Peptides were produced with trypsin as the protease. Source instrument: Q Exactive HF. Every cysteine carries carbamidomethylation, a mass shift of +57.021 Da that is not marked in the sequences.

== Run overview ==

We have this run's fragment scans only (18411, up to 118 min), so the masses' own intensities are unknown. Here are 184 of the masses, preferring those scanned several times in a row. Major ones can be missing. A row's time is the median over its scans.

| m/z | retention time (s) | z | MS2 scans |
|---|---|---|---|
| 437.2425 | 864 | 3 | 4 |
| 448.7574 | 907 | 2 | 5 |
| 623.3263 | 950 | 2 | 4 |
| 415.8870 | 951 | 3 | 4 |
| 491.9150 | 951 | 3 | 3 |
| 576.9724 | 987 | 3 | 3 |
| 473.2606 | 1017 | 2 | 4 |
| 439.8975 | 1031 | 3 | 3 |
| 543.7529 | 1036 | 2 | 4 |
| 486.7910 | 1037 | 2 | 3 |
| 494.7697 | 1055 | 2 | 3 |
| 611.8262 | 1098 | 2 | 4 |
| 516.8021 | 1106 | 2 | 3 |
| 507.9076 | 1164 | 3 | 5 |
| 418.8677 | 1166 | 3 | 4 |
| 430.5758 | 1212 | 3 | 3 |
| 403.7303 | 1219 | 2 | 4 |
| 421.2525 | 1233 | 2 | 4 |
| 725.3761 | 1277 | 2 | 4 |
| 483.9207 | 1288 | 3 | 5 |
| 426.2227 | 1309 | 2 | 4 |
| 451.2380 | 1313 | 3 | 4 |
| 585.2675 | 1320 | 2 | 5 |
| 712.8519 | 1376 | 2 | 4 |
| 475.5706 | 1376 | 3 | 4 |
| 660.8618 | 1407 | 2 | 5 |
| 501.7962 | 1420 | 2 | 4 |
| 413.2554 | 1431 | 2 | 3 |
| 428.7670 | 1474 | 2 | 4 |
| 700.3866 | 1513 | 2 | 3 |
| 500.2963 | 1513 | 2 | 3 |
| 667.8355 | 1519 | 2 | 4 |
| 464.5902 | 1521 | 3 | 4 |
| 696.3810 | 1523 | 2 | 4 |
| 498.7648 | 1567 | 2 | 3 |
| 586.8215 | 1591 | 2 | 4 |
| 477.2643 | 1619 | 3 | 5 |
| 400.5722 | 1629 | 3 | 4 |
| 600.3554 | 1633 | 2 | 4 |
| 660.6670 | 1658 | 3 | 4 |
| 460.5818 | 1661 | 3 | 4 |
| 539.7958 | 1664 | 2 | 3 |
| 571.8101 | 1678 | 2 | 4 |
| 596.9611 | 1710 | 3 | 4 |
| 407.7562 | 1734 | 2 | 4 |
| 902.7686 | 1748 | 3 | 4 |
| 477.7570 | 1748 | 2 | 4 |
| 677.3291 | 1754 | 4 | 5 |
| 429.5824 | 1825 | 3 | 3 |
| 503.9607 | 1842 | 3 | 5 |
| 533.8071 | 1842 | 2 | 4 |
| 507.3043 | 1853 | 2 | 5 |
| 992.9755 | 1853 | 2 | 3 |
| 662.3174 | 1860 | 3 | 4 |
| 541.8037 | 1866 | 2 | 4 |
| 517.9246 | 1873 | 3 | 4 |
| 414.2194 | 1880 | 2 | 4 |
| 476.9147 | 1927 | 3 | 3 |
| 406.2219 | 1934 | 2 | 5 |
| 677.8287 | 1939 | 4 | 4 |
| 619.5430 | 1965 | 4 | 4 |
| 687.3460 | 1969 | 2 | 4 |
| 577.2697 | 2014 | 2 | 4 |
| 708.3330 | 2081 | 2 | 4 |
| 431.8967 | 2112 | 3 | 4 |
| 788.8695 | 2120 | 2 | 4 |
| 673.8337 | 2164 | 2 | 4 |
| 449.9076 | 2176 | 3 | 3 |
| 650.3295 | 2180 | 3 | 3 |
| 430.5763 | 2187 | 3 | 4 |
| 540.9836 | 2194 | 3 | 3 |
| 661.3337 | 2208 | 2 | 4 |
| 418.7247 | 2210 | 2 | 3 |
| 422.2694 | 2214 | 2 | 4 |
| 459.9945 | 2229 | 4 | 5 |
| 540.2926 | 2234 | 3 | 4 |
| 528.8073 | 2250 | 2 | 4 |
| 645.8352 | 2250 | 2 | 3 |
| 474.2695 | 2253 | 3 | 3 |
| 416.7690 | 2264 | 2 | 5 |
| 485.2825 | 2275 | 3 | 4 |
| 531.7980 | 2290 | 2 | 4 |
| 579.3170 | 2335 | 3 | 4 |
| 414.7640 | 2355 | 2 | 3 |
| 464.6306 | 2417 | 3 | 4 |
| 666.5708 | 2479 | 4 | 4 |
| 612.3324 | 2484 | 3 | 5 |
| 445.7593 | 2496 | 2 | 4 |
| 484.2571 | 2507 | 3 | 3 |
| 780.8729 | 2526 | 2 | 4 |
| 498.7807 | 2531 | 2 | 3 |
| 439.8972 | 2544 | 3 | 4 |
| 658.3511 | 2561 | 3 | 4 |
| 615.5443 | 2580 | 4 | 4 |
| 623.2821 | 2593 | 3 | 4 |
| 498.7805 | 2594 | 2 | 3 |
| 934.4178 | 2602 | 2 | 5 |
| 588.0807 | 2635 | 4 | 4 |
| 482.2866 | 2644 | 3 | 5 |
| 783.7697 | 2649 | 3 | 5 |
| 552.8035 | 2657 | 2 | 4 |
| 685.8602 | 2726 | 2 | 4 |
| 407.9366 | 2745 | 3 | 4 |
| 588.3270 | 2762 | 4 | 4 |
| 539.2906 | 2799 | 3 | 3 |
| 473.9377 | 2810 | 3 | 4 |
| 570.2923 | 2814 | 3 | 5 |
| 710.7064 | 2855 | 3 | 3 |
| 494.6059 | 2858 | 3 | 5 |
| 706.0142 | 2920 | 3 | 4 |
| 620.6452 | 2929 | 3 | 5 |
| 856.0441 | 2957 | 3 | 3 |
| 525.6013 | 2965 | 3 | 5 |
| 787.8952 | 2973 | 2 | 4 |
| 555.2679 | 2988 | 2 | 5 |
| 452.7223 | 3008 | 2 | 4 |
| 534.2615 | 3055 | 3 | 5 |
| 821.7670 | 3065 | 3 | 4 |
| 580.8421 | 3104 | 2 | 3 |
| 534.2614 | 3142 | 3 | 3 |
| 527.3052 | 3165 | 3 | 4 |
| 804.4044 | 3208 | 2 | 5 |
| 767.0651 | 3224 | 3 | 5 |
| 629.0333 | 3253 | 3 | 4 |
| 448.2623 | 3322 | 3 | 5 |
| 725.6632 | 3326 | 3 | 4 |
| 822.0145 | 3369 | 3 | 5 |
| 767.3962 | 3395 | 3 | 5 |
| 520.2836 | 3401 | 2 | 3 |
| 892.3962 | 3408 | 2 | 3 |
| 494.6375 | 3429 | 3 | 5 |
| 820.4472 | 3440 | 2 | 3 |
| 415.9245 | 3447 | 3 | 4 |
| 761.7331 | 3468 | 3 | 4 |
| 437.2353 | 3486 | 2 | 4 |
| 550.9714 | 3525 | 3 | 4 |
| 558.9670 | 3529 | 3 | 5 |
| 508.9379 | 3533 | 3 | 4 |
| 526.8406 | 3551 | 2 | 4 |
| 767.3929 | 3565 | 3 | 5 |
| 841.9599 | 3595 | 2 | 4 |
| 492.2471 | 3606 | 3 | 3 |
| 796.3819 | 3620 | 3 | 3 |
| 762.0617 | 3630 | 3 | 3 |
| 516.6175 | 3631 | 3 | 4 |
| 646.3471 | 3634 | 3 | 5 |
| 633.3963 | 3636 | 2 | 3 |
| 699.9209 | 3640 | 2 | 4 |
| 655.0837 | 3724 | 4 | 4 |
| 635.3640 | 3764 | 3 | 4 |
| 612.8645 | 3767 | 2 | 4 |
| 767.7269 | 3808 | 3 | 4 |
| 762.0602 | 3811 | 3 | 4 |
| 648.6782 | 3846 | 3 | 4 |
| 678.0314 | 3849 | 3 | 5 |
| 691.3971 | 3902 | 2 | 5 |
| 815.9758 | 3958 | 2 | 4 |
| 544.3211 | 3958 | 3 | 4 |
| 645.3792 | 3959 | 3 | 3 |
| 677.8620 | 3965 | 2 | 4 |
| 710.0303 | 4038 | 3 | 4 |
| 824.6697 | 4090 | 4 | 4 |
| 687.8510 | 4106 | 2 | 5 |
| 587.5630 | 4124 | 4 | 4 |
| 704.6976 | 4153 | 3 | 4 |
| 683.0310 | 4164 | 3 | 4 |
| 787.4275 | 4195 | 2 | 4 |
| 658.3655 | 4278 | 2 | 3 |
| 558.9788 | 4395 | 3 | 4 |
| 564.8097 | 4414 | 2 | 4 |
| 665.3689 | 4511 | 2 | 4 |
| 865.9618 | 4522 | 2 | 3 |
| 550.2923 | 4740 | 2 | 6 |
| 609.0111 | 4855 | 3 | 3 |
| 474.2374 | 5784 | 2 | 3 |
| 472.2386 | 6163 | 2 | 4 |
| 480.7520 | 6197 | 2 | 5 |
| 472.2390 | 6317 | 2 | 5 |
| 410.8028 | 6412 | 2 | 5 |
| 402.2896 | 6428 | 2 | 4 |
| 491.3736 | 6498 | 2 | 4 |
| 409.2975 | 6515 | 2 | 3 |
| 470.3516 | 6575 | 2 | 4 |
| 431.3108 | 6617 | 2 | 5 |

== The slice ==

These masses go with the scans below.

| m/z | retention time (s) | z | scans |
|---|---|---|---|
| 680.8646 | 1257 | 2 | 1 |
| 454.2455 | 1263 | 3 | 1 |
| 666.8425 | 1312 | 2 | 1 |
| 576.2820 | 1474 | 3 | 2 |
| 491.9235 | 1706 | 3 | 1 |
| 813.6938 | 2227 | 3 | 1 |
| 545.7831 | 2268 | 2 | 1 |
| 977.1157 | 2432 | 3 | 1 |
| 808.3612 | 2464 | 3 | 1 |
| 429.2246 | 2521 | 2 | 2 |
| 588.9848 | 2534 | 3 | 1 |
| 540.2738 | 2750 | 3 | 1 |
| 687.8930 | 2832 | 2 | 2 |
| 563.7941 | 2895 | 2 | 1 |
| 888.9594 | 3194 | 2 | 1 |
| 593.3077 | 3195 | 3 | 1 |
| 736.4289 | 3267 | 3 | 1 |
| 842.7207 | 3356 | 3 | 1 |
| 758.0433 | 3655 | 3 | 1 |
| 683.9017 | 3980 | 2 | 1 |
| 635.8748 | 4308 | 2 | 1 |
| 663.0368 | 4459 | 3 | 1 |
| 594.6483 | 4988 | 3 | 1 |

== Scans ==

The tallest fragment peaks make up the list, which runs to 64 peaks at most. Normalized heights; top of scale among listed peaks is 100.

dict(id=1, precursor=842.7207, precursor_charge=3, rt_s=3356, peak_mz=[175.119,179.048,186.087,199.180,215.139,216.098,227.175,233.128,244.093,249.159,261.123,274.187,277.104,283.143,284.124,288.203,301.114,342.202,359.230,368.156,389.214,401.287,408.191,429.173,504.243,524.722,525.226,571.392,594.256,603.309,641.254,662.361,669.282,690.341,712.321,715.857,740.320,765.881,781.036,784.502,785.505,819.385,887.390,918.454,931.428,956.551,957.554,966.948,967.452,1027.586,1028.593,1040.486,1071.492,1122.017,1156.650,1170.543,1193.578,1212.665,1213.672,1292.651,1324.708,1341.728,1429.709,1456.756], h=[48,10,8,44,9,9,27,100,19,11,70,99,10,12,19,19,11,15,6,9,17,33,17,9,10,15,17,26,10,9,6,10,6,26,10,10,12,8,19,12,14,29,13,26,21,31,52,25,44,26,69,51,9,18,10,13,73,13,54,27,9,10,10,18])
Matched peaks:
m/z 175.119: y1
m/z 274.187: y2
m/z 284.124: b3
m/z 368.156: internal ETH
m/z 389.214: y3
m/z 408.191: internal PYF
m/z 429.173: b4-H2O
m/z 504.243: y4
m/z 594.256: b5
m/z 603.309: y5
m/z 690.341: y6
m/z 765.881: y13++
m/z 819.385: y7
m/z 918.454: y8
m/z 931.428: y16++
m/z 966.948: y17++
m/z 967.452: y17++ 13C
m/z 1040.486: y18++
m/z 1122.017: y19++
m/z 1170.543: y20++
m/z 1193.578: y10
m/z 1292.651: y11
m/z 1429.709: y12
Candidate sequences:
- ADPYFASDETHVFQVESVDDVR (confidence 99%)
Probably mixed in: ILDQGQAGDNVGLLLR/2 at m/z 841.47, with b2 227.175, y2 288.203, b3 342.202, y3 401.287, y5 571.392, y7 784.502, y9 956.551, y10 1027.586, y12 1212.665

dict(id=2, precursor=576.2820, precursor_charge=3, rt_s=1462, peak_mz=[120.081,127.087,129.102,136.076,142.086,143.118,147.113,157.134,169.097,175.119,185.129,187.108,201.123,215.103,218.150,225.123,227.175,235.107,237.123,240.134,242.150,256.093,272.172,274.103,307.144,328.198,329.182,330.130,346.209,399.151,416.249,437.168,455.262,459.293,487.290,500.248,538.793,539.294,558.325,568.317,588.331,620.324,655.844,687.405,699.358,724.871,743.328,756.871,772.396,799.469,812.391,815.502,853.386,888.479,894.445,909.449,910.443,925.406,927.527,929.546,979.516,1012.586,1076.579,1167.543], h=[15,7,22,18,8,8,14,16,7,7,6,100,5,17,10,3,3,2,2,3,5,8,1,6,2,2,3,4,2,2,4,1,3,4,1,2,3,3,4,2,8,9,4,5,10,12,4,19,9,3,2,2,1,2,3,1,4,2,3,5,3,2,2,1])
Matched peaks:
m/z 129.102: y1-H2O
m/z 136.076: imm(Y)
m/z 147.113: y1
m/z 187.108: a2
m/z 201.123: y2-NH3
m/z 215.103: b2
m/z 218.150: y2
m/z 235.107: internal AY
m/z 242.150: internal LQ
m/z 256.093: internal DSA-H2O
m/z 274.103: internal DSA
m/z 328.198: y3-H2O
m/z 329.182: y3-NH3
m/z 330.130: b3
m/z 346.209: y3
m/z 399.151: b4-H2O
m/z 437.168: internal DSAY
m/z 459.293: y4
m/z 538.793: y9++
m/z 539.294: y9++ 13C
m/z 588.331: y5
m/z 620.324: y10++
m/z 655.844: y11++
m/z 687.405: y6
m/z 699.358: y12++
m/z 724.871: y13-CH4SO++
m/z 756.871: y13++
m/z 815.502: y7
m/z 929.546: y8
m/z 1012.586: y9-CH4SO
m/z 1076.579: y9
Candidate sequences:
- DVDSAYM[Oxidation]NKVELQAK (confidence 99%)

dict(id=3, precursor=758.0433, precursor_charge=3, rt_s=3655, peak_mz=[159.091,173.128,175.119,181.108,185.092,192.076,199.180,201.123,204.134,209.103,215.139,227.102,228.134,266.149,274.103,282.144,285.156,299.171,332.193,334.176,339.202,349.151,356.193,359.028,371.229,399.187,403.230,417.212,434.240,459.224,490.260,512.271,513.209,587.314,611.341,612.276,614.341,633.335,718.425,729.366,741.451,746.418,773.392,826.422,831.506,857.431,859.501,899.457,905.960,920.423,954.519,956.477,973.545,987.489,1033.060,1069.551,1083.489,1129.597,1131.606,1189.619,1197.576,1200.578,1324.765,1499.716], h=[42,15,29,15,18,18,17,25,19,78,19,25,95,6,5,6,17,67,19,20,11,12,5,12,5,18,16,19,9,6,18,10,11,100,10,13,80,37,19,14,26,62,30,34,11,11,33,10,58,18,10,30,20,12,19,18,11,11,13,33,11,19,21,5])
Matched peaks:
m/z 159.091: imm(W)
m/z 204.134: y2
m/z 285.156: y7-H2O++
m/z 332.193: y4
m/z 403.230: y5
m/z 490.260: y6
m/z 587.314: y7
m/z 633.335: b5
m/z 718.425: a6
m/z 746.418: b6
m/z 773.392: y8
m/z 831.506: a7
m/z 859.501: b7
m/z 920.423: y9
m/z 973.545: b8
m/z 1083.489: y10
m/z 1189.619: b10
m/z 1499.716: b12
Candidate sequences:
- RYELAILNTDYM[Oxidation]WPSAGAGK (confidence 99%)

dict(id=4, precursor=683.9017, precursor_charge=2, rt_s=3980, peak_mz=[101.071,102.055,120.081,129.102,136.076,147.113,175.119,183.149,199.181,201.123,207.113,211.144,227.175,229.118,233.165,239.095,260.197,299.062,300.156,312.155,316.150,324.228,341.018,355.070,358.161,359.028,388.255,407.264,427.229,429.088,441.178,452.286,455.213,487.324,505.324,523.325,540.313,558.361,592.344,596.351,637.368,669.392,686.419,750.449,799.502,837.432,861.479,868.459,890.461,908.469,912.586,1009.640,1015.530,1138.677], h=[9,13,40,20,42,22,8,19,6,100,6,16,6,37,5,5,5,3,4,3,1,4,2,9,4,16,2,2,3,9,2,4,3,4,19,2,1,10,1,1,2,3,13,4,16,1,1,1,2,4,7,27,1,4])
Matched peaks:
m/z 101.071: imm(Q)
m/z 102.055: imm(E)
m/z 129.102: y1-H2O
m/z 147.113: y1
m/z 183.149: internal PL-CO
m/z 199.181: internal LL-CO
m/z 201.123: a2
m/z 211.144: internal PL
m/z 227.175: internal LL
m/z 229.118: b2
m/z 260.197: y2
m/z 324.228: internal PLL
m/z 358.161: b3
m/z 427.229: internal LQAN
m/z 452.286: internal PLLQ
m/z 455.213: b4
m/z 487.324: y4
m/z 505.324: y9++
m/z 523.325: internal PLLQA
m/z 558.361: y5
m/z 637.368: internal PLLQAN
m/z 669.392: y6-NH3
m/z 686.419: y6
m/z 799.502: y7
m/z 912.586: y8
m/z 1009.640: y9
m/z 1138.677: y10
Candidate sequences:
- DIEPLLQANLIK (confidence 99%)

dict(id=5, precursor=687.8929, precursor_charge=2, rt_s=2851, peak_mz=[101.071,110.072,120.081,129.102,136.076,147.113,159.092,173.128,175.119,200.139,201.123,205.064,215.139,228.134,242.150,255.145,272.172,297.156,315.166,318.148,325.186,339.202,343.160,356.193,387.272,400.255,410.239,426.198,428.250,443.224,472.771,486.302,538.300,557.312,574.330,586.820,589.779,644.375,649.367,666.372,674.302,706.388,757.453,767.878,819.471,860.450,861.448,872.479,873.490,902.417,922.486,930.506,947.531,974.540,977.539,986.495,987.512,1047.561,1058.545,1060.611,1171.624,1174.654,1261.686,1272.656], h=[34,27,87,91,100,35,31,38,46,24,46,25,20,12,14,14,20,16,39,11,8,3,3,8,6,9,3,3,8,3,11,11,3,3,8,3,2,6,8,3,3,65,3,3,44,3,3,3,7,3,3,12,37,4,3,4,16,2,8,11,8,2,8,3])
Matched peaks: none
Candidate sequences: unknown

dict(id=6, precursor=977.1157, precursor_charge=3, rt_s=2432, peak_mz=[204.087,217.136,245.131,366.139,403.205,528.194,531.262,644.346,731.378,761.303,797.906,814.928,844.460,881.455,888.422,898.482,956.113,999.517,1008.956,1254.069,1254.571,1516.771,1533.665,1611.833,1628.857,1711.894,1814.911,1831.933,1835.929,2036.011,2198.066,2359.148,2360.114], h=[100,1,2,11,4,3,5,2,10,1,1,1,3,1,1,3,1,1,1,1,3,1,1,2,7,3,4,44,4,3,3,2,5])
Matched peaks:
m/z 204.087: HexNAc
m/z 217.136: a2
m/z 245.131: b2
m/z 366.139: HexHexNAc
m/z 403.205: y3
m/z 528.194: Hex2HexNAc
m/z 531.262: y4
m/z 644.346: y5
m/z 731.378: y6
m/z 814.928: Y0++
m/z 844.460: y7
m/z 881.455: b8-NH3
m/z 898.482: b8
m/z 1628.857: Y0
m/z 1831.933: Y1
Candidate sequences:
- MLANLQN[Glycan:HexNAc4Hex3]ISLQNNR picked at isotope +2 (confidence 90%)

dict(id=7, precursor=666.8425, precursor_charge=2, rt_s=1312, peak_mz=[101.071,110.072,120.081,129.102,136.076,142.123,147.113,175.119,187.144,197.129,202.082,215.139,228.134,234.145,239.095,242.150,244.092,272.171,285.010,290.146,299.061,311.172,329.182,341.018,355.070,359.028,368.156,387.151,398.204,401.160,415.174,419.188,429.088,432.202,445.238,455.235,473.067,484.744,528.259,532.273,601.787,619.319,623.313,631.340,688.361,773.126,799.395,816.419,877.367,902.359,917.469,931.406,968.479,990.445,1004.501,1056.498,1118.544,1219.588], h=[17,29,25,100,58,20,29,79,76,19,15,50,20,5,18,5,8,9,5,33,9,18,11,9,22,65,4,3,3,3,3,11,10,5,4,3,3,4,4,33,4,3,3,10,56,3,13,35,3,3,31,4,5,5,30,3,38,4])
Matched peaks:
m/z 101.071: imm(Q)
m/z 175.119: y1
m/z 187.144: a2
m/z 197.129: b2-H2O
m/z 202.082: internal NS
m/z 215.139: b2
m/z 290.146: y2
m/z 311.172: b3-H2O
m/z 329.182: b3
m/z 398.204: b4-H2O
m/z 419.188: y3
m/z 532.273: y4
m/z 601.787: y11-NH3++
m/z 631.340: y5
m/z 688.361: y6
m/z 799.395: y7-NH3
m/z 816.419: y7
m/z 917.469: y8
m/z 1004.501: y9
m/z 1118.544: y10
m/z 1219.588: y11
Candidate sequences:
- LTNSTQGVLEDR (confidence 75%)
- other (confidence 25%)

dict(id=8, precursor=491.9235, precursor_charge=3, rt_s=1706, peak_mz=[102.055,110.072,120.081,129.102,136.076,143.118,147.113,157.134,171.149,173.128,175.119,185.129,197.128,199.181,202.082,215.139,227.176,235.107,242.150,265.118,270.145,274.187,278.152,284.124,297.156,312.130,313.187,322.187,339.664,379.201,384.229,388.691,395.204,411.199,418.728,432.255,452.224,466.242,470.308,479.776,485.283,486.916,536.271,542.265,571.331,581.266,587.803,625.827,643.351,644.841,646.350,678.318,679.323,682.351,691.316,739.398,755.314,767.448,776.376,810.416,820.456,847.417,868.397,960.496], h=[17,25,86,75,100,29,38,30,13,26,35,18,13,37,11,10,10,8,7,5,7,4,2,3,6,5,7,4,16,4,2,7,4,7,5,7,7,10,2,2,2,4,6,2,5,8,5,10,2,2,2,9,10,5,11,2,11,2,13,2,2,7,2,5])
Matched peaks:
m/z 110.072: imm(H)
m/z 129.102: y1-H2O
m/z 136.076: imm(Y)
m/z 147.113: y1
m/z 202.082: b2
m/z 278.152: y2
m/z 297.156: b3-H2O
m/z 313.187: internal IAQ
m/z 379.201: y3
m/z 388.691: y6++
m/z 536.271: y9-NH3++
m/z 542.265: y4
m/z 679.323: y5
m/z 776.376: y6
m/z 847.417: y7
m/z 960.496: y8
Candidate sequences:
- NSIAQIAPHYTMK (confidence 99%)

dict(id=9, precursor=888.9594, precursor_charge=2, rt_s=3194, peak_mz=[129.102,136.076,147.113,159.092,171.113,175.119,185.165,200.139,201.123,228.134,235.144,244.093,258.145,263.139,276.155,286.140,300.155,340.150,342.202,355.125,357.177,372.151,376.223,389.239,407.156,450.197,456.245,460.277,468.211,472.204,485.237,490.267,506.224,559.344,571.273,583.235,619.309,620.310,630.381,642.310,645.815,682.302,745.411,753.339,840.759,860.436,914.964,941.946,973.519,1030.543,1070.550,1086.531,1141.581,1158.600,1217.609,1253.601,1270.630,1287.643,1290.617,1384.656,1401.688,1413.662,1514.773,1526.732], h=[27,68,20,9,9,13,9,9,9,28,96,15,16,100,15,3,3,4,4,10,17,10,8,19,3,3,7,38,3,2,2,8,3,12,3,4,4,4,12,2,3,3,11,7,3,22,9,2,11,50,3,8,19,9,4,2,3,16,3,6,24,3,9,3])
Matched peaks:
m/z 129.102: y1-H2O
m/z 136.076: imm(Y)
m/z 147.113: y1
m/z 171.113: internal GL
m/z 200.139: internal IN-CO
m/z 228.134: internal IN
m/z 235.144: a2
m/z 244.093: internal NE
m/z 258.145: y2-H2O
m/z 263.139: b2
m/z 276.155: y2
m/z 286.140: internal GLD
m/z 357.177: internal INE
m/z 372.151: internal NEQ
m/z 376.223: b3
m/z 389.239: y3
m/z 456.245: internal VINE
m/z 460.277: y4
m/z 485.237: internal INEQ
m/z 490.267: b4
m/z 559.344: y5
m/z 619.309: b5
m/z 630.381: y6
m/z 745.411: y7
m/z 860.436: y8
m/z 973.519: y9
m/z 1030.543: y10
m/z 1141.581: y11-NH3
m/z 1158.600: y11
m/z 1287.643: y12
m/z 1384.656: y13-NH3
m/z 1401.688: y13
m/z 1514.773: y14
Candidate sequences:
- YVINEQGLDDAVALEK (confidence 99%)

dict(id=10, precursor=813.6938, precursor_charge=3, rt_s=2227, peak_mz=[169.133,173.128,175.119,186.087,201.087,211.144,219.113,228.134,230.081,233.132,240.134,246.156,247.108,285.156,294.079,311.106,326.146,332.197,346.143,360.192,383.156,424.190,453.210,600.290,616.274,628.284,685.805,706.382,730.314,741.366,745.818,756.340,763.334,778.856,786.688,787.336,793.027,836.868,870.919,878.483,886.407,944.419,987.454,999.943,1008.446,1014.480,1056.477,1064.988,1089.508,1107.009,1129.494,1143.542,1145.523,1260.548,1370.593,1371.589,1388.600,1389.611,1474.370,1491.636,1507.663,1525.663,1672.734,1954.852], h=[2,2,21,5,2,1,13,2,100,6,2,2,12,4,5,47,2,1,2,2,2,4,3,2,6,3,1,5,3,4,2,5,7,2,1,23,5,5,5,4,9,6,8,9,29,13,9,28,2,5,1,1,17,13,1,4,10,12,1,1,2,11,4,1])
Matched peaks:
m/z 175.119: y1
m/z 247.108: b2-CH4SO
m/z 311.106: b2
m/z 360.192: b3-CH4SO
m/z 424.190: b3
m/z 453.210: y3
m/z 616.274: y4
m/z 685.805: y12-H2O++
m/z 730.314: y5
m/z 763.334: y13++
m/z 787.336: y6
m/z 836.868: y14++
m/z 886.407: y7
m/z 944.419: y16++
m/z 987.454: y8
m/z 1008.446: y18++
m/z 1056.477: y19-NH3++
m/z 1064.988: y19++
m/z 1129.494: y20-H2O++
m/z 1145.523: y10
m/z 1260.548: y11
m/z 1370.593: y12-H2O
m/z 1371.589: y12-NH3
m/z 1388.600: y12
m/z 1389.611: y12 13C
m/z 1507.663: y13-H2O
m/z 1525.663: y13
m/z 1672.734: y14
Candidate sequences:
- YM[Oxidation]IGASQFHQDGTTVGNYYDR (confidence 99%)

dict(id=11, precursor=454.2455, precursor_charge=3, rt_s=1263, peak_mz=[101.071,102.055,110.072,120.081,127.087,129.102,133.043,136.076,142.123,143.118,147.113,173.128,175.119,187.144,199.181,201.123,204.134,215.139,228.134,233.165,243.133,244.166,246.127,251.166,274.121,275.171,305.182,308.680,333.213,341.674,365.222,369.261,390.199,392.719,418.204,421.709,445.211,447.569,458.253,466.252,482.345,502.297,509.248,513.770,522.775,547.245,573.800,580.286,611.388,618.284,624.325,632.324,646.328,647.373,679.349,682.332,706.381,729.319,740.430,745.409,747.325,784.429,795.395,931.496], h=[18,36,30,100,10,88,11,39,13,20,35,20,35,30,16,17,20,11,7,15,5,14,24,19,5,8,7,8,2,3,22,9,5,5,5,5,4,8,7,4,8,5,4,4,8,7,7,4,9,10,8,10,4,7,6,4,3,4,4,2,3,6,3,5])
Matched peaks:
m/z 101.071: imm(Q)
m/z 110.072: imm(H)
m/z 120.081: imm(F)
m/z 129.102: y1-H2O
m/z 147.113: y1
m/z 187.144: a2
m/z 201.123: y4-NH3++
m/z 204.134: y2
m/z 215.139: b2
m/z 305.182: y3
m/z 392.719: y8++
m/z 421.709: b8++
m/z 466.252: y9++
m/z 573.800: y11++
m/z 624.325: y12++
m/z 647.373: y7
m/z 784.429: y8
m/z 931.496: y9
Candidate sequences:
- LTSQFHGATLTGK (confidence 99%)

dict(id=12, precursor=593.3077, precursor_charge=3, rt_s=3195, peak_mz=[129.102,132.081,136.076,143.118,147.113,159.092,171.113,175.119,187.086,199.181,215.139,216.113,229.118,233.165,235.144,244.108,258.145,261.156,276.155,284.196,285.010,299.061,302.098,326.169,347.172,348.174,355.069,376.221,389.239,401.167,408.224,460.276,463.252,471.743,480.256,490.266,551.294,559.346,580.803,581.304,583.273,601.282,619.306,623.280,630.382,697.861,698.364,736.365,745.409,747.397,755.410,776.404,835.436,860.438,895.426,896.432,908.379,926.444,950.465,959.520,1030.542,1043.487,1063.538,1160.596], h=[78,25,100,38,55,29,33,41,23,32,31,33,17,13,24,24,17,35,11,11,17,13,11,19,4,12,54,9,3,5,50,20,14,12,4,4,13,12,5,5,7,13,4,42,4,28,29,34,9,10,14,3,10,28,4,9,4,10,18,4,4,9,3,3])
Matched peaks:
m/z 129.102: y1-H2O
m/z 136.076: imm(Y)
m/z 147.113: y1
m/z 235.144: a2
m/z 258.145: y2-H2O
m/z 276.155: y2
m/z 284.196: internal VAL
m/z 302.098: internal DDA
m/z 376.221: b3
m/z 389.239: y3
m/z 401.167: internal GLDD
m/z 460.276: y4
m/z 490.266: b4
m/z 559.346: y5
m/z 619.306: b5
m/z 630.382: y6
m/z 745.409: y7
m/z 860.438: y8
m/z 1030.542: y10
Candidate sequences:
- YVINEQGLDDAVALEK picked at isotope +1 (confidence 99%)

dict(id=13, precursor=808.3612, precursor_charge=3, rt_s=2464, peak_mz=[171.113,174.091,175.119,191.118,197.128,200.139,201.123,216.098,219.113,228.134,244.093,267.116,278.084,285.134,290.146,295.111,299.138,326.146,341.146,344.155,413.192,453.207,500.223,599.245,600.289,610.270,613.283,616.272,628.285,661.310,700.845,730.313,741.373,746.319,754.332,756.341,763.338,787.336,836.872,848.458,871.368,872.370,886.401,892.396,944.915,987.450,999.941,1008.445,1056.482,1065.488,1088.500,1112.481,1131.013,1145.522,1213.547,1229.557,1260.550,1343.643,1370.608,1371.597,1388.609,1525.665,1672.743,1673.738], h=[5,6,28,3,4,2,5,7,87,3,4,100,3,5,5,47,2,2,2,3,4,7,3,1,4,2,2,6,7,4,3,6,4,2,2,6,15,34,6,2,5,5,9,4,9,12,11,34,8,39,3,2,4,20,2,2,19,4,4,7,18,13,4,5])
Relative to scan 10, the neutral mass is about 16.00 Da lighter. Recurring here: that scan's y10, y11, y12, y13, y13++, y14, y14++ and y18++. Moved by the same mass: scan 10's b2 to 295.111.
Matched peaks:
m/z 171.113: internal IG
m/z 175.119: y1
m/z 201.123: internal TV
m/z 216.098: internal SQ
m/z 244.093: internal QD
m/z 267.116: a2
m/z 285.134: internal FH
m/z 290.146: y2
m/z 295.111: b2
m/z 344.155: internal GASQ
m/z 413.192: internal QFH
m/z 453.207: y3
m/z 500.223: internal SQFH
m/z 599.245: y4-NH3
m/z 616.272: y4
m/z 730.313: y5
m/z 754.332: y13-H2O++
m/z 763.338: y13++
m/z 787.336: y6
m/z 836.872: y14++
m/z 886.401: y7
m/z 987.450: y8
m/z 999.941: y18-NH3++
m/z 1008.445: y18++
m/z 1056.482: y19-NH3++
m/z 1088.500: y9
m/z 1145.522: y10
m/z 1260.550: y11
m/z 1370.608: y12-H2O
m/z 1388.609: y12
m/z 1525.665: y13
m/z 1672.743: y14
m/z 1673.738: y14 13C
Candidate sequences:
- YMIGASQFHQDGTTVGNYYDR (confidence 99%)

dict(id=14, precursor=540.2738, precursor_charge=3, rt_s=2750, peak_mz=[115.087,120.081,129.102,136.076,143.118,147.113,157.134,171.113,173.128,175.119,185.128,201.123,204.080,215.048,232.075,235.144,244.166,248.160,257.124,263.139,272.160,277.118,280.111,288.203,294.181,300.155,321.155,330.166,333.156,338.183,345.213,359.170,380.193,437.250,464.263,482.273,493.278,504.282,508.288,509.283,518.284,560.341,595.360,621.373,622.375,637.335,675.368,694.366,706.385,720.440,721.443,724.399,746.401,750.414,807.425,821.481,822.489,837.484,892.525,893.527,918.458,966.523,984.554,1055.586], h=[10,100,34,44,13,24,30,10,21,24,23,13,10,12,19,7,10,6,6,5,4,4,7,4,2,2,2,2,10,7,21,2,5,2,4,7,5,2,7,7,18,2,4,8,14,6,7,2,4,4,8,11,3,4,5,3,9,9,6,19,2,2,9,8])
Matched peaks:
m/z 120.081: imm(F)
m/z 129.102: y1-H2O
m/z 147.113: y1
m/z 204.080: a2
m/z 232.075: b2
m/z 248.160: y2
m/z 257.124: internal GQA
m/z 333.156: internal FGQ
m/z 345.213: y3
m/z 380.193: internal ELH
m/z 464.263: y4-H2O
m/z 482.273: y4
m/z 493.278: internal LELH
m/z 595.360: y5
m/z 694.366: y12++
m/z 706.385: y6-H2O
m/z 724.399: y6
m/z 837.484: y7
m/z 984.554: y8
m/z 1055.586: y9
Candidate sequences:
- ACFGQAFLELHPTK (confidence 99%)

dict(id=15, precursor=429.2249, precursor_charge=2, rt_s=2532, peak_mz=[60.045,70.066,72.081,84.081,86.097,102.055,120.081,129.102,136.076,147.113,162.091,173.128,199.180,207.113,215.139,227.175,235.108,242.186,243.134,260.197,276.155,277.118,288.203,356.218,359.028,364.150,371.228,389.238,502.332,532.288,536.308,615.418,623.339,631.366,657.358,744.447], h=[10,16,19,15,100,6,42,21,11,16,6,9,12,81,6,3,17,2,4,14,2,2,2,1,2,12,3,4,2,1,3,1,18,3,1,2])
Matched peaks:
m/z 60.045: a1
m/z 84.081: imm(K-NH3)
m/z 86.097: imm(L/I)
m/z 102.055: imm(E)
m/z 120.081: imm(F)
m/z 129.102: y1-H2O
m/z 147.113: y1
m/z 207.113: a2
m/z 215.139: internal EL-CO
m/z 235.108: b2
m/z 242.186: y2-H2O
m/z 243.134: internal EL
m/z 260.197: y2
m/z 277.118: internal FE
m/z 364.150: internal SFE
m/z 371.228: y3-H2O
m/z 389.238: y3
m/z 536.308: y4
m/z 623.339: y5
Candidate sequences:
- SFSFELK (confidence 98%)

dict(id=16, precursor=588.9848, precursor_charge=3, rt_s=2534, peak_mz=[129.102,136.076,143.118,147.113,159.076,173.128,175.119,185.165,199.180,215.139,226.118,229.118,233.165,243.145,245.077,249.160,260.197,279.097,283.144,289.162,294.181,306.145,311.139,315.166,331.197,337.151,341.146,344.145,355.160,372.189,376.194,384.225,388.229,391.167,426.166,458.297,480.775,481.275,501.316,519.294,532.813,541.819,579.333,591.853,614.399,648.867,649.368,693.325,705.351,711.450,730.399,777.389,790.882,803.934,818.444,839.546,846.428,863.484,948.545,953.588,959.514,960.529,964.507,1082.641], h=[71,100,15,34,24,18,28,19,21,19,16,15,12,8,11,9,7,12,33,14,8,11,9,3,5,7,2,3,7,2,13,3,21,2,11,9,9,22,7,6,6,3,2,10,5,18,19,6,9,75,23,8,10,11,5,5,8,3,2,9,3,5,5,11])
Matched peaks:
m/z 136.076: imm(Y)
m/z 159.076: b2
m/z 175.119: y1
m/z 229.118: internal VE
m/z 243.145: internal NK
m/z 279.097: internal YD
m/z 283.144: internal FY-CO
m/z 289.162: y3
m/z 306.145: b3
m/z 311.139: internal FY
m/z 344.145: internal DVE
m/z 372.189: internal ENK
m/z 388.229: y4
m/z 426.166: internal FYD
m/z 501.316: y5
m/z 532.813: y10-H2O++
m/z 541.819: y10++
m/z 614.399: y6
m/z 648.867: y12++
m/z 649.368: y12++ 13C
m/z 711.450: y7
m/z 730.399: y13++
m/z 803.934: y14++
m/z 839.546: y8
m/z 953.588: y9
m/z 1082.641: y10
Candidate sequences:
- SAFYDVENKPLIVGGR (confidence 99%)

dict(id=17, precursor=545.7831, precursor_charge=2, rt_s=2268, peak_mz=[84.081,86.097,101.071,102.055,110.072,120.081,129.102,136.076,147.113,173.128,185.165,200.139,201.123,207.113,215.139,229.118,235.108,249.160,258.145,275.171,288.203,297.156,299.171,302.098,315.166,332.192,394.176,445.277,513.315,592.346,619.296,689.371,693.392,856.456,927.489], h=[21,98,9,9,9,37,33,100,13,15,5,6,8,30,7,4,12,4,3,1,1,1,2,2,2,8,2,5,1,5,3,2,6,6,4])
Matched peaks:
m/z 84.081: imm(K-NH3)
m/z 86.097: imm(L/I)
m/z 101.071: imm(Q)
m/z 120.081: imm(F)
m/z 129.102: y1-H2O
m/z 136.076: imm(Y)
m/z 147.113: y1
m/z 207.113: a2
m/z 235.108: b2
m/z 258.145: y2-NH3
m/z 275.171: y2
m/z 299.171: internal LGQ
m/z 315.166: y3-NH3
m/z 332.192: y3
m/z 445.277: y4
m/z 592.346: y5
m/z 693.392: y6
m/z 856.456: y7
m/z 927.489: y8
Candidate sequences:
- YAYTFLGQK (confidence 99%)

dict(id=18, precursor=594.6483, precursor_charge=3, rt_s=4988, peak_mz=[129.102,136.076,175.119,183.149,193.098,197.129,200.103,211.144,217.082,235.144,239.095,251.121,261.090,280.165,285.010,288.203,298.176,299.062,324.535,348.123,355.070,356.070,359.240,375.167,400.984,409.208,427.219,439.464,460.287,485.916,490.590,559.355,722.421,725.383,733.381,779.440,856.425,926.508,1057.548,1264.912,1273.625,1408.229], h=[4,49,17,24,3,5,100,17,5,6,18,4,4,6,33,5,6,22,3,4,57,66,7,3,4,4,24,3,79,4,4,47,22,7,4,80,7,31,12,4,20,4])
Matched peaks:
m/z 136.076: imm(Y)
m/z 175.119: y1
m/z 183.149: internal PL-CO
m/z 197.129: internal VP
m/z 200.103: b2
m/z 211.144: internal PL
m/z 217.082: internal SE
m/z 261.090: internal EM
m/z 280.165: internal PLS-H2O
m/z 288.203: y2
m/z 298.176: internal PLS
m/z 348.123: internal SEM
m/z 359.240: y3
m/z 427.219: internal PLSE
m/z 460.287: y4
m/z 559.355: y5
m/z 722.421: y6
m/z 725.383: b7
m/z 733.381: y13-H2O++
m/z 779.440: y7
m/z 856.425: b8
m/z 926.508: y8
m/z 1057.548: y9
m/z 1273.625: y11
Candidate sequences:
- AQVPLSEMFGYVTALR (confidence 99%)

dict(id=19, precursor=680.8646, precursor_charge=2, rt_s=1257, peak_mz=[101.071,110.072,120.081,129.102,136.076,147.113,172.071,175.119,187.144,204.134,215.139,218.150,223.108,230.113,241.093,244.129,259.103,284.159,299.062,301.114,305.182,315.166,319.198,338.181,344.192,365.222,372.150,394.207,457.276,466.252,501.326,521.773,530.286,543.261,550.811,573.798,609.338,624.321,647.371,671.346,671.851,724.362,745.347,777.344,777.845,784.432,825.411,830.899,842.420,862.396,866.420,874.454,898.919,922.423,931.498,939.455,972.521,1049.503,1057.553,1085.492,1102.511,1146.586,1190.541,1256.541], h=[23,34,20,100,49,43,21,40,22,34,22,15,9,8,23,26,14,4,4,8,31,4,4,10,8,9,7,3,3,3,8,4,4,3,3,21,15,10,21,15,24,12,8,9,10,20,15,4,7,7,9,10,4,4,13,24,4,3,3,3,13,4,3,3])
The same neutral mass as scan 11, at another charge and at about the same time. The peaks in common include scan 11's y2, y3, y7, y8, y9, y9++, y11++ and y12++.
Matched peaks:
m/z 101.071: imm(Q)
m/z 110.072: imm(H)
m/z 120.081: imm(F)
m/z 129.102: y1-H2O
m/z 147.113: y1
m/z 187.144: a2
m/z 204.134: y2
m/z 215.139: b2
m/z 230.113: internal GAT
m/z 284.159: b3-H2O
m/z 305.182: y3
m/z 466.252: y9++
m/z 521.773: y10-NH3++
m/z 530.286: y10++
m/z 573.798: y11++
m/z 624.321: y12++
m/z 647.371: y7
m/z 784.432: y8
m/z 842.420: b8
m/z 931.498: y9
m/z 1146.586: y11
Candidate sequences:
- LTSQFHGATLTGK (confidence 99%)

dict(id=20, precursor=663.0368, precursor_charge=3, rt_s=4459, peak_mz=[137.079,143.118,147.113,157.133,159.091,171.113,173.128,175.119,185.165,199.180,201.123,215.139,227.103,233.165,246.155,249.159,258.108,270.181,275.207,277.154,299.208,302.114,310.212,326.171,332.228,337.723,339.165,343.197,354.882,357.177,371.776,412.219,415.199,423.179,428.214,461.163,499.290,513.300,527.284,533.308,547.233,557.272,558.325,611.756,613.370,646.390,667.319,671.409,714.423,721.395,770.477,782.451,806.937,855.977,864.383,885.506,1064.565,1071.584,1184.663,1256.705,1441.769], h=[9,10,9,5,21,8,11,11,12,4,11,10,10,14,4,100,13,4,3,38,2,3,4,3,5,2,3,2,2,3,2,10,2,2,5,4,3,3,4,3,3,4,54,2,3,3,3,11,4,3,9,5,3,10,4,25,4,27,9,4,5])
Matched peaks:
m/z 143.118: internal GL-CO
m/z 147.113: y1
m/z 159.091: imm(W)
m/z 171.113: internal GL
m/z 227.103: internal PE
m/z 249.159: a2
m/z 258.108: internal GEA
m/z 270.181: internal IVG
m/z 275.207: y2
m/z 277.154: b2
m/z 302.114: internal WD
m/z 310.212: internal VLP
m/z 332.228: y3
m/z 357.177: internal GLGE
m/z 412.219: internal PEGK
m/z 415.199: internal LWD
m/z 558.325: y5
m/z 671.409: y6
m/z 721.395: y13++
m/z 770.477: y7
m/z 855.977: y16++
m/z 885.506: y8
m/z 1071.584: y9
m/z 1184.663: y10
m/z 1441.769: y13
Candidate sequences:
- YIVGLGEALWDVLPEGKK (confidence 99%)

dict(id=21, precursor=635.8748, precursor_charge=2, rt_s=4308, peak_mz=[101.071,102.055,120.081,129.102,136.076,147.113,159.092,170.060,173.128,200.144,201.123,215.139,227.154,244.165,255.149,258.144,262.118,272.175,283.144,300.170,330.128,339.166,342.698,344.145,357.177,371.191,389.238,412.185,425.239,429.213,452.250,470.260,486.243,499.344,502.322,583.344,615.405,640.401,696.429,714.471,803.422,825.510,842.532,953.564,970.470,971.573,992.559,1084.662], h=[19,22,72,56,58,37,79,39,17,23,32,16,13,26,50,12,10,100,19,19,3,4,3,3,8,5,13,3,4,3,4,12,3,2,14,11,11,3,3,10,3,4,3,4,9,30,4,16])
Matched peaks:
m/z 101.071: imm(Q)
m/z 102.055: imm(E)
m/z 129.102: y1-H2O
m/z 147.113: y1
m/z 159.092: imm(W)
m/z 258.144: y2-H2O
m/z 272.175: a2
m/z 300.170: b2
m/z 339.166: internal EQV-H2O
m/z 357.177: internal EQV
m/z 371.191: internal LEQ
m/z 389.238: y3
m/z 429.213: b3
m/z 470.260: internal LEQV
m/z 502.322: y4
m/z 615.405: y5
m/z 714.471: y6
m/z 825.510: y7-NH3
m/z 842.532: y7
m/z 953.564: y8-H2O
m/z 971.573: y8
m/z 1084.662: y9
Candidate sequences:
- WLEQVLLLEK (confidence 99%)

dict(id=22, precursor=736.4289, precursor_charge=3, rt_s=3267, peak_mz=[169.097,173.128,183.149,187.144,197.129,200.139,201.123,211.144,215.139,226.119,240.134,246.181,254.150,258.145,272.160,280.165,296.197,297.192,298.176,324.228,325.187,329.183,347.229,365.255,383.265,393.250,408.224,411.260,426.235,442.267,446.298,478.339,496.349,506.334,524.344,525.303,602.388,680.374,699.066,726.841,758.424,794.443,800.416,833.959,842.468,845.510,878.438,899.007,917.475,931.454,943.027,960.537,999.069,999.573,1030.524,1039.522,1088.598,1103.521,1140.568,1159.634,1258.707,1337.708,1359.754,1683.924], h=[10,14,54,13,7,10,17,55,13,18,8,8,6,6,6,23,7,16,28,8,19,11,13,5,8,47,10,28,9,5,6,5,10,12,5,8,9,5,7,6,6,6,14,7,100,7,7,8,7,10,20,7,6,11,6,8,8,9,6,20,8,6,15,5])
Matched peaks:
m/z 169.097: internal PA
m/z 173.128: internal IS-CO
m/z 183.149: a2
m/z 201.123: internal IS
m/z 211.144: b2
m/z 215.139: y4-NH3++
m/z 226.119: internal PAG
m/z 240.134: internal GVT-H2O
m/z 246.181: y2
m/z 254.150: internal TVA-H2O
m/z 258.145: internal GVT
m/z 272.160: internal TVA
m/z 280.165: internal PIS-H2O
m/z 298.176: internal PIS
m/z 324.228: b3
m/z 325.187: internal PAGV
m/z 329.183: internal AGVT
m/z 347.229: y3
m/z 383.265: a4
m/z 393.250: b4-H2O
m/z 411.260: b4
m/z 426.235: internal PAGVT
m/z 446.298: y4
m/z 496.349: a5
m/z 506.334: b5-H2O
m/z 524.344: b5
m/z 525.303: internal PAGVTV
m/z 602.388: y6
m/z 680.374: y13++
m/z 758.424: y15++
m/z 794.443: b16-H2O++
m/z 833.959: y17-NH3++
m/z 842.468: y17++
m/z 845.510: y8
m/z 899.007: y18++
m/z 960.537: y9
m/z 999.069: y20++
m/z 999.573: y20++ 13C
m/z 1088.598: y10
m/z 1159.634: y11
m/z 1258.707: y12
m/z 1359.754: y13
m/z 1683.924: y17
Candidate sequences:
- LPISIPAGVTVAQDKDGVVTVK (confidence 99%)

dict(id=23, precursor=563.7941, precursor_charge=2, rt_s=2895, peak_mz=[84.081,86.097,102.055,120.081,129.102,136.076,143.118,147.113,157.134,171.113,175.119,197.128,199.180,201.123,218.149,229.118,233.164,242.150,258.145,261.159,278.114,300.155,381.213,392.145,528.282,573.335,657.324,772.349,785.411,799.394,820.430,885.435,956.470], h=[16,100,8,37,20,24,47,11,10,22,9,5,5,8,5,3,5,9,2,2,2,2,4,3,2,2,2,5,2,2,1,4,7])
Matched peaks:
m/z 84.081: imm(K-NH3)
m/z 86.097: imm(L/I)
m/z 102.055: imm(E)
m/z 120.081: imm(F)
m/z 129.102: y1-H2O
m/z 136.076: imm(Y)
m/z 143.118: a2
m/z 147.113: y1
m/z 171.113: b2
m/z 201.123: y2-NH3
m/z 218.149: y2
m/z 229.118: internal LD
m/z 242.150: b3
m/z 300.155: internal ALD
m/z 381.213: y3
m/z 392.145: internal DEF
m/z 528.282: y4
m/z 657.324: y5
m/z 772.349: y6
m/z 885.435: y7
m/z 956.470: y8
Candidate sequences:
- GIALDEFYAK (confidence 99%)

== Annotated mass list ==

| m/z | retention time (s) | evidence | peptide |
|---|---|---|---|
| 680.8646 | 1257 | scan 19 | LTSQFHGATLTGK |
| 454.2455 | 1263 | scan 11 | LTSQFHGATLTGK |
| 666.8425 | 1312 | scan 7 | LTNSTQGVLEDR (uncertain) |
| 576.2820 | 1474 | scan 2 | DVDSAYM[Oxidation]NKVELQAK |
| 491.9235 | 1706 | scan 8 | NSIAQIAPHYTMK |
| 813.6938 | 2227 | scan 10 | YM[Oxidation]IGASQFHQDGTTVGNYYDR |
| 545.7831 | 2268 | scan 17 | YAYTFLGQK |
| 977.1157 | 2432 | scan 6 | MLANLQN[Glycan:HexNAc4Hex3]ISLQNNR picked at isotope +2 |
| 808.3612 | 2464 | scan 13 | YMIGASQFHQDGTTVGNYYDR |
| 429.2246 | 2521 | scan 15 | SFSFELK |
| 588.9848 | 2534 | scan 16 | SAFYDVENKPLIVGGR |
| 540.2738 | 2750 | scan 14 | ACFGQAFLELHPTK |
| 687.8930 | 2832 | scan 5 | no label |
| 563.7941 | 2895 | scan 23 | GIALDEFYAK |
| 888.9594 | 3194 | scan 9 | YVINEQGLDDAVALEK |
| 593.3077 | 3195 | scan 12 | YVINEQGLDDAVALEK picked at isotope +1 |
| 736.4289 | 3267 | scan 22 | LPISIPAGVTVAQDKDGVVTVK |
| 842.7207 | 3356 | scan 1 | ADPYFASDETHVFQVESVDDVR |
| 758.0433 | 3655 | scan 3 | RYELAILNTDYM[Oxidation]WPSAGAGK |
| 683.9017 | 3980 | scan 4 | DIEPLLQANLIK |
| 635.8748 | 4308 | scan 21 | WLEQVLLLEK |
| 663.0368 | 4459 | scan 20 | YIVGLGEALWDVLPEGKK |
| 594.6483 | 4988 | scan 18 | AQVPLSEMFGYVTALR |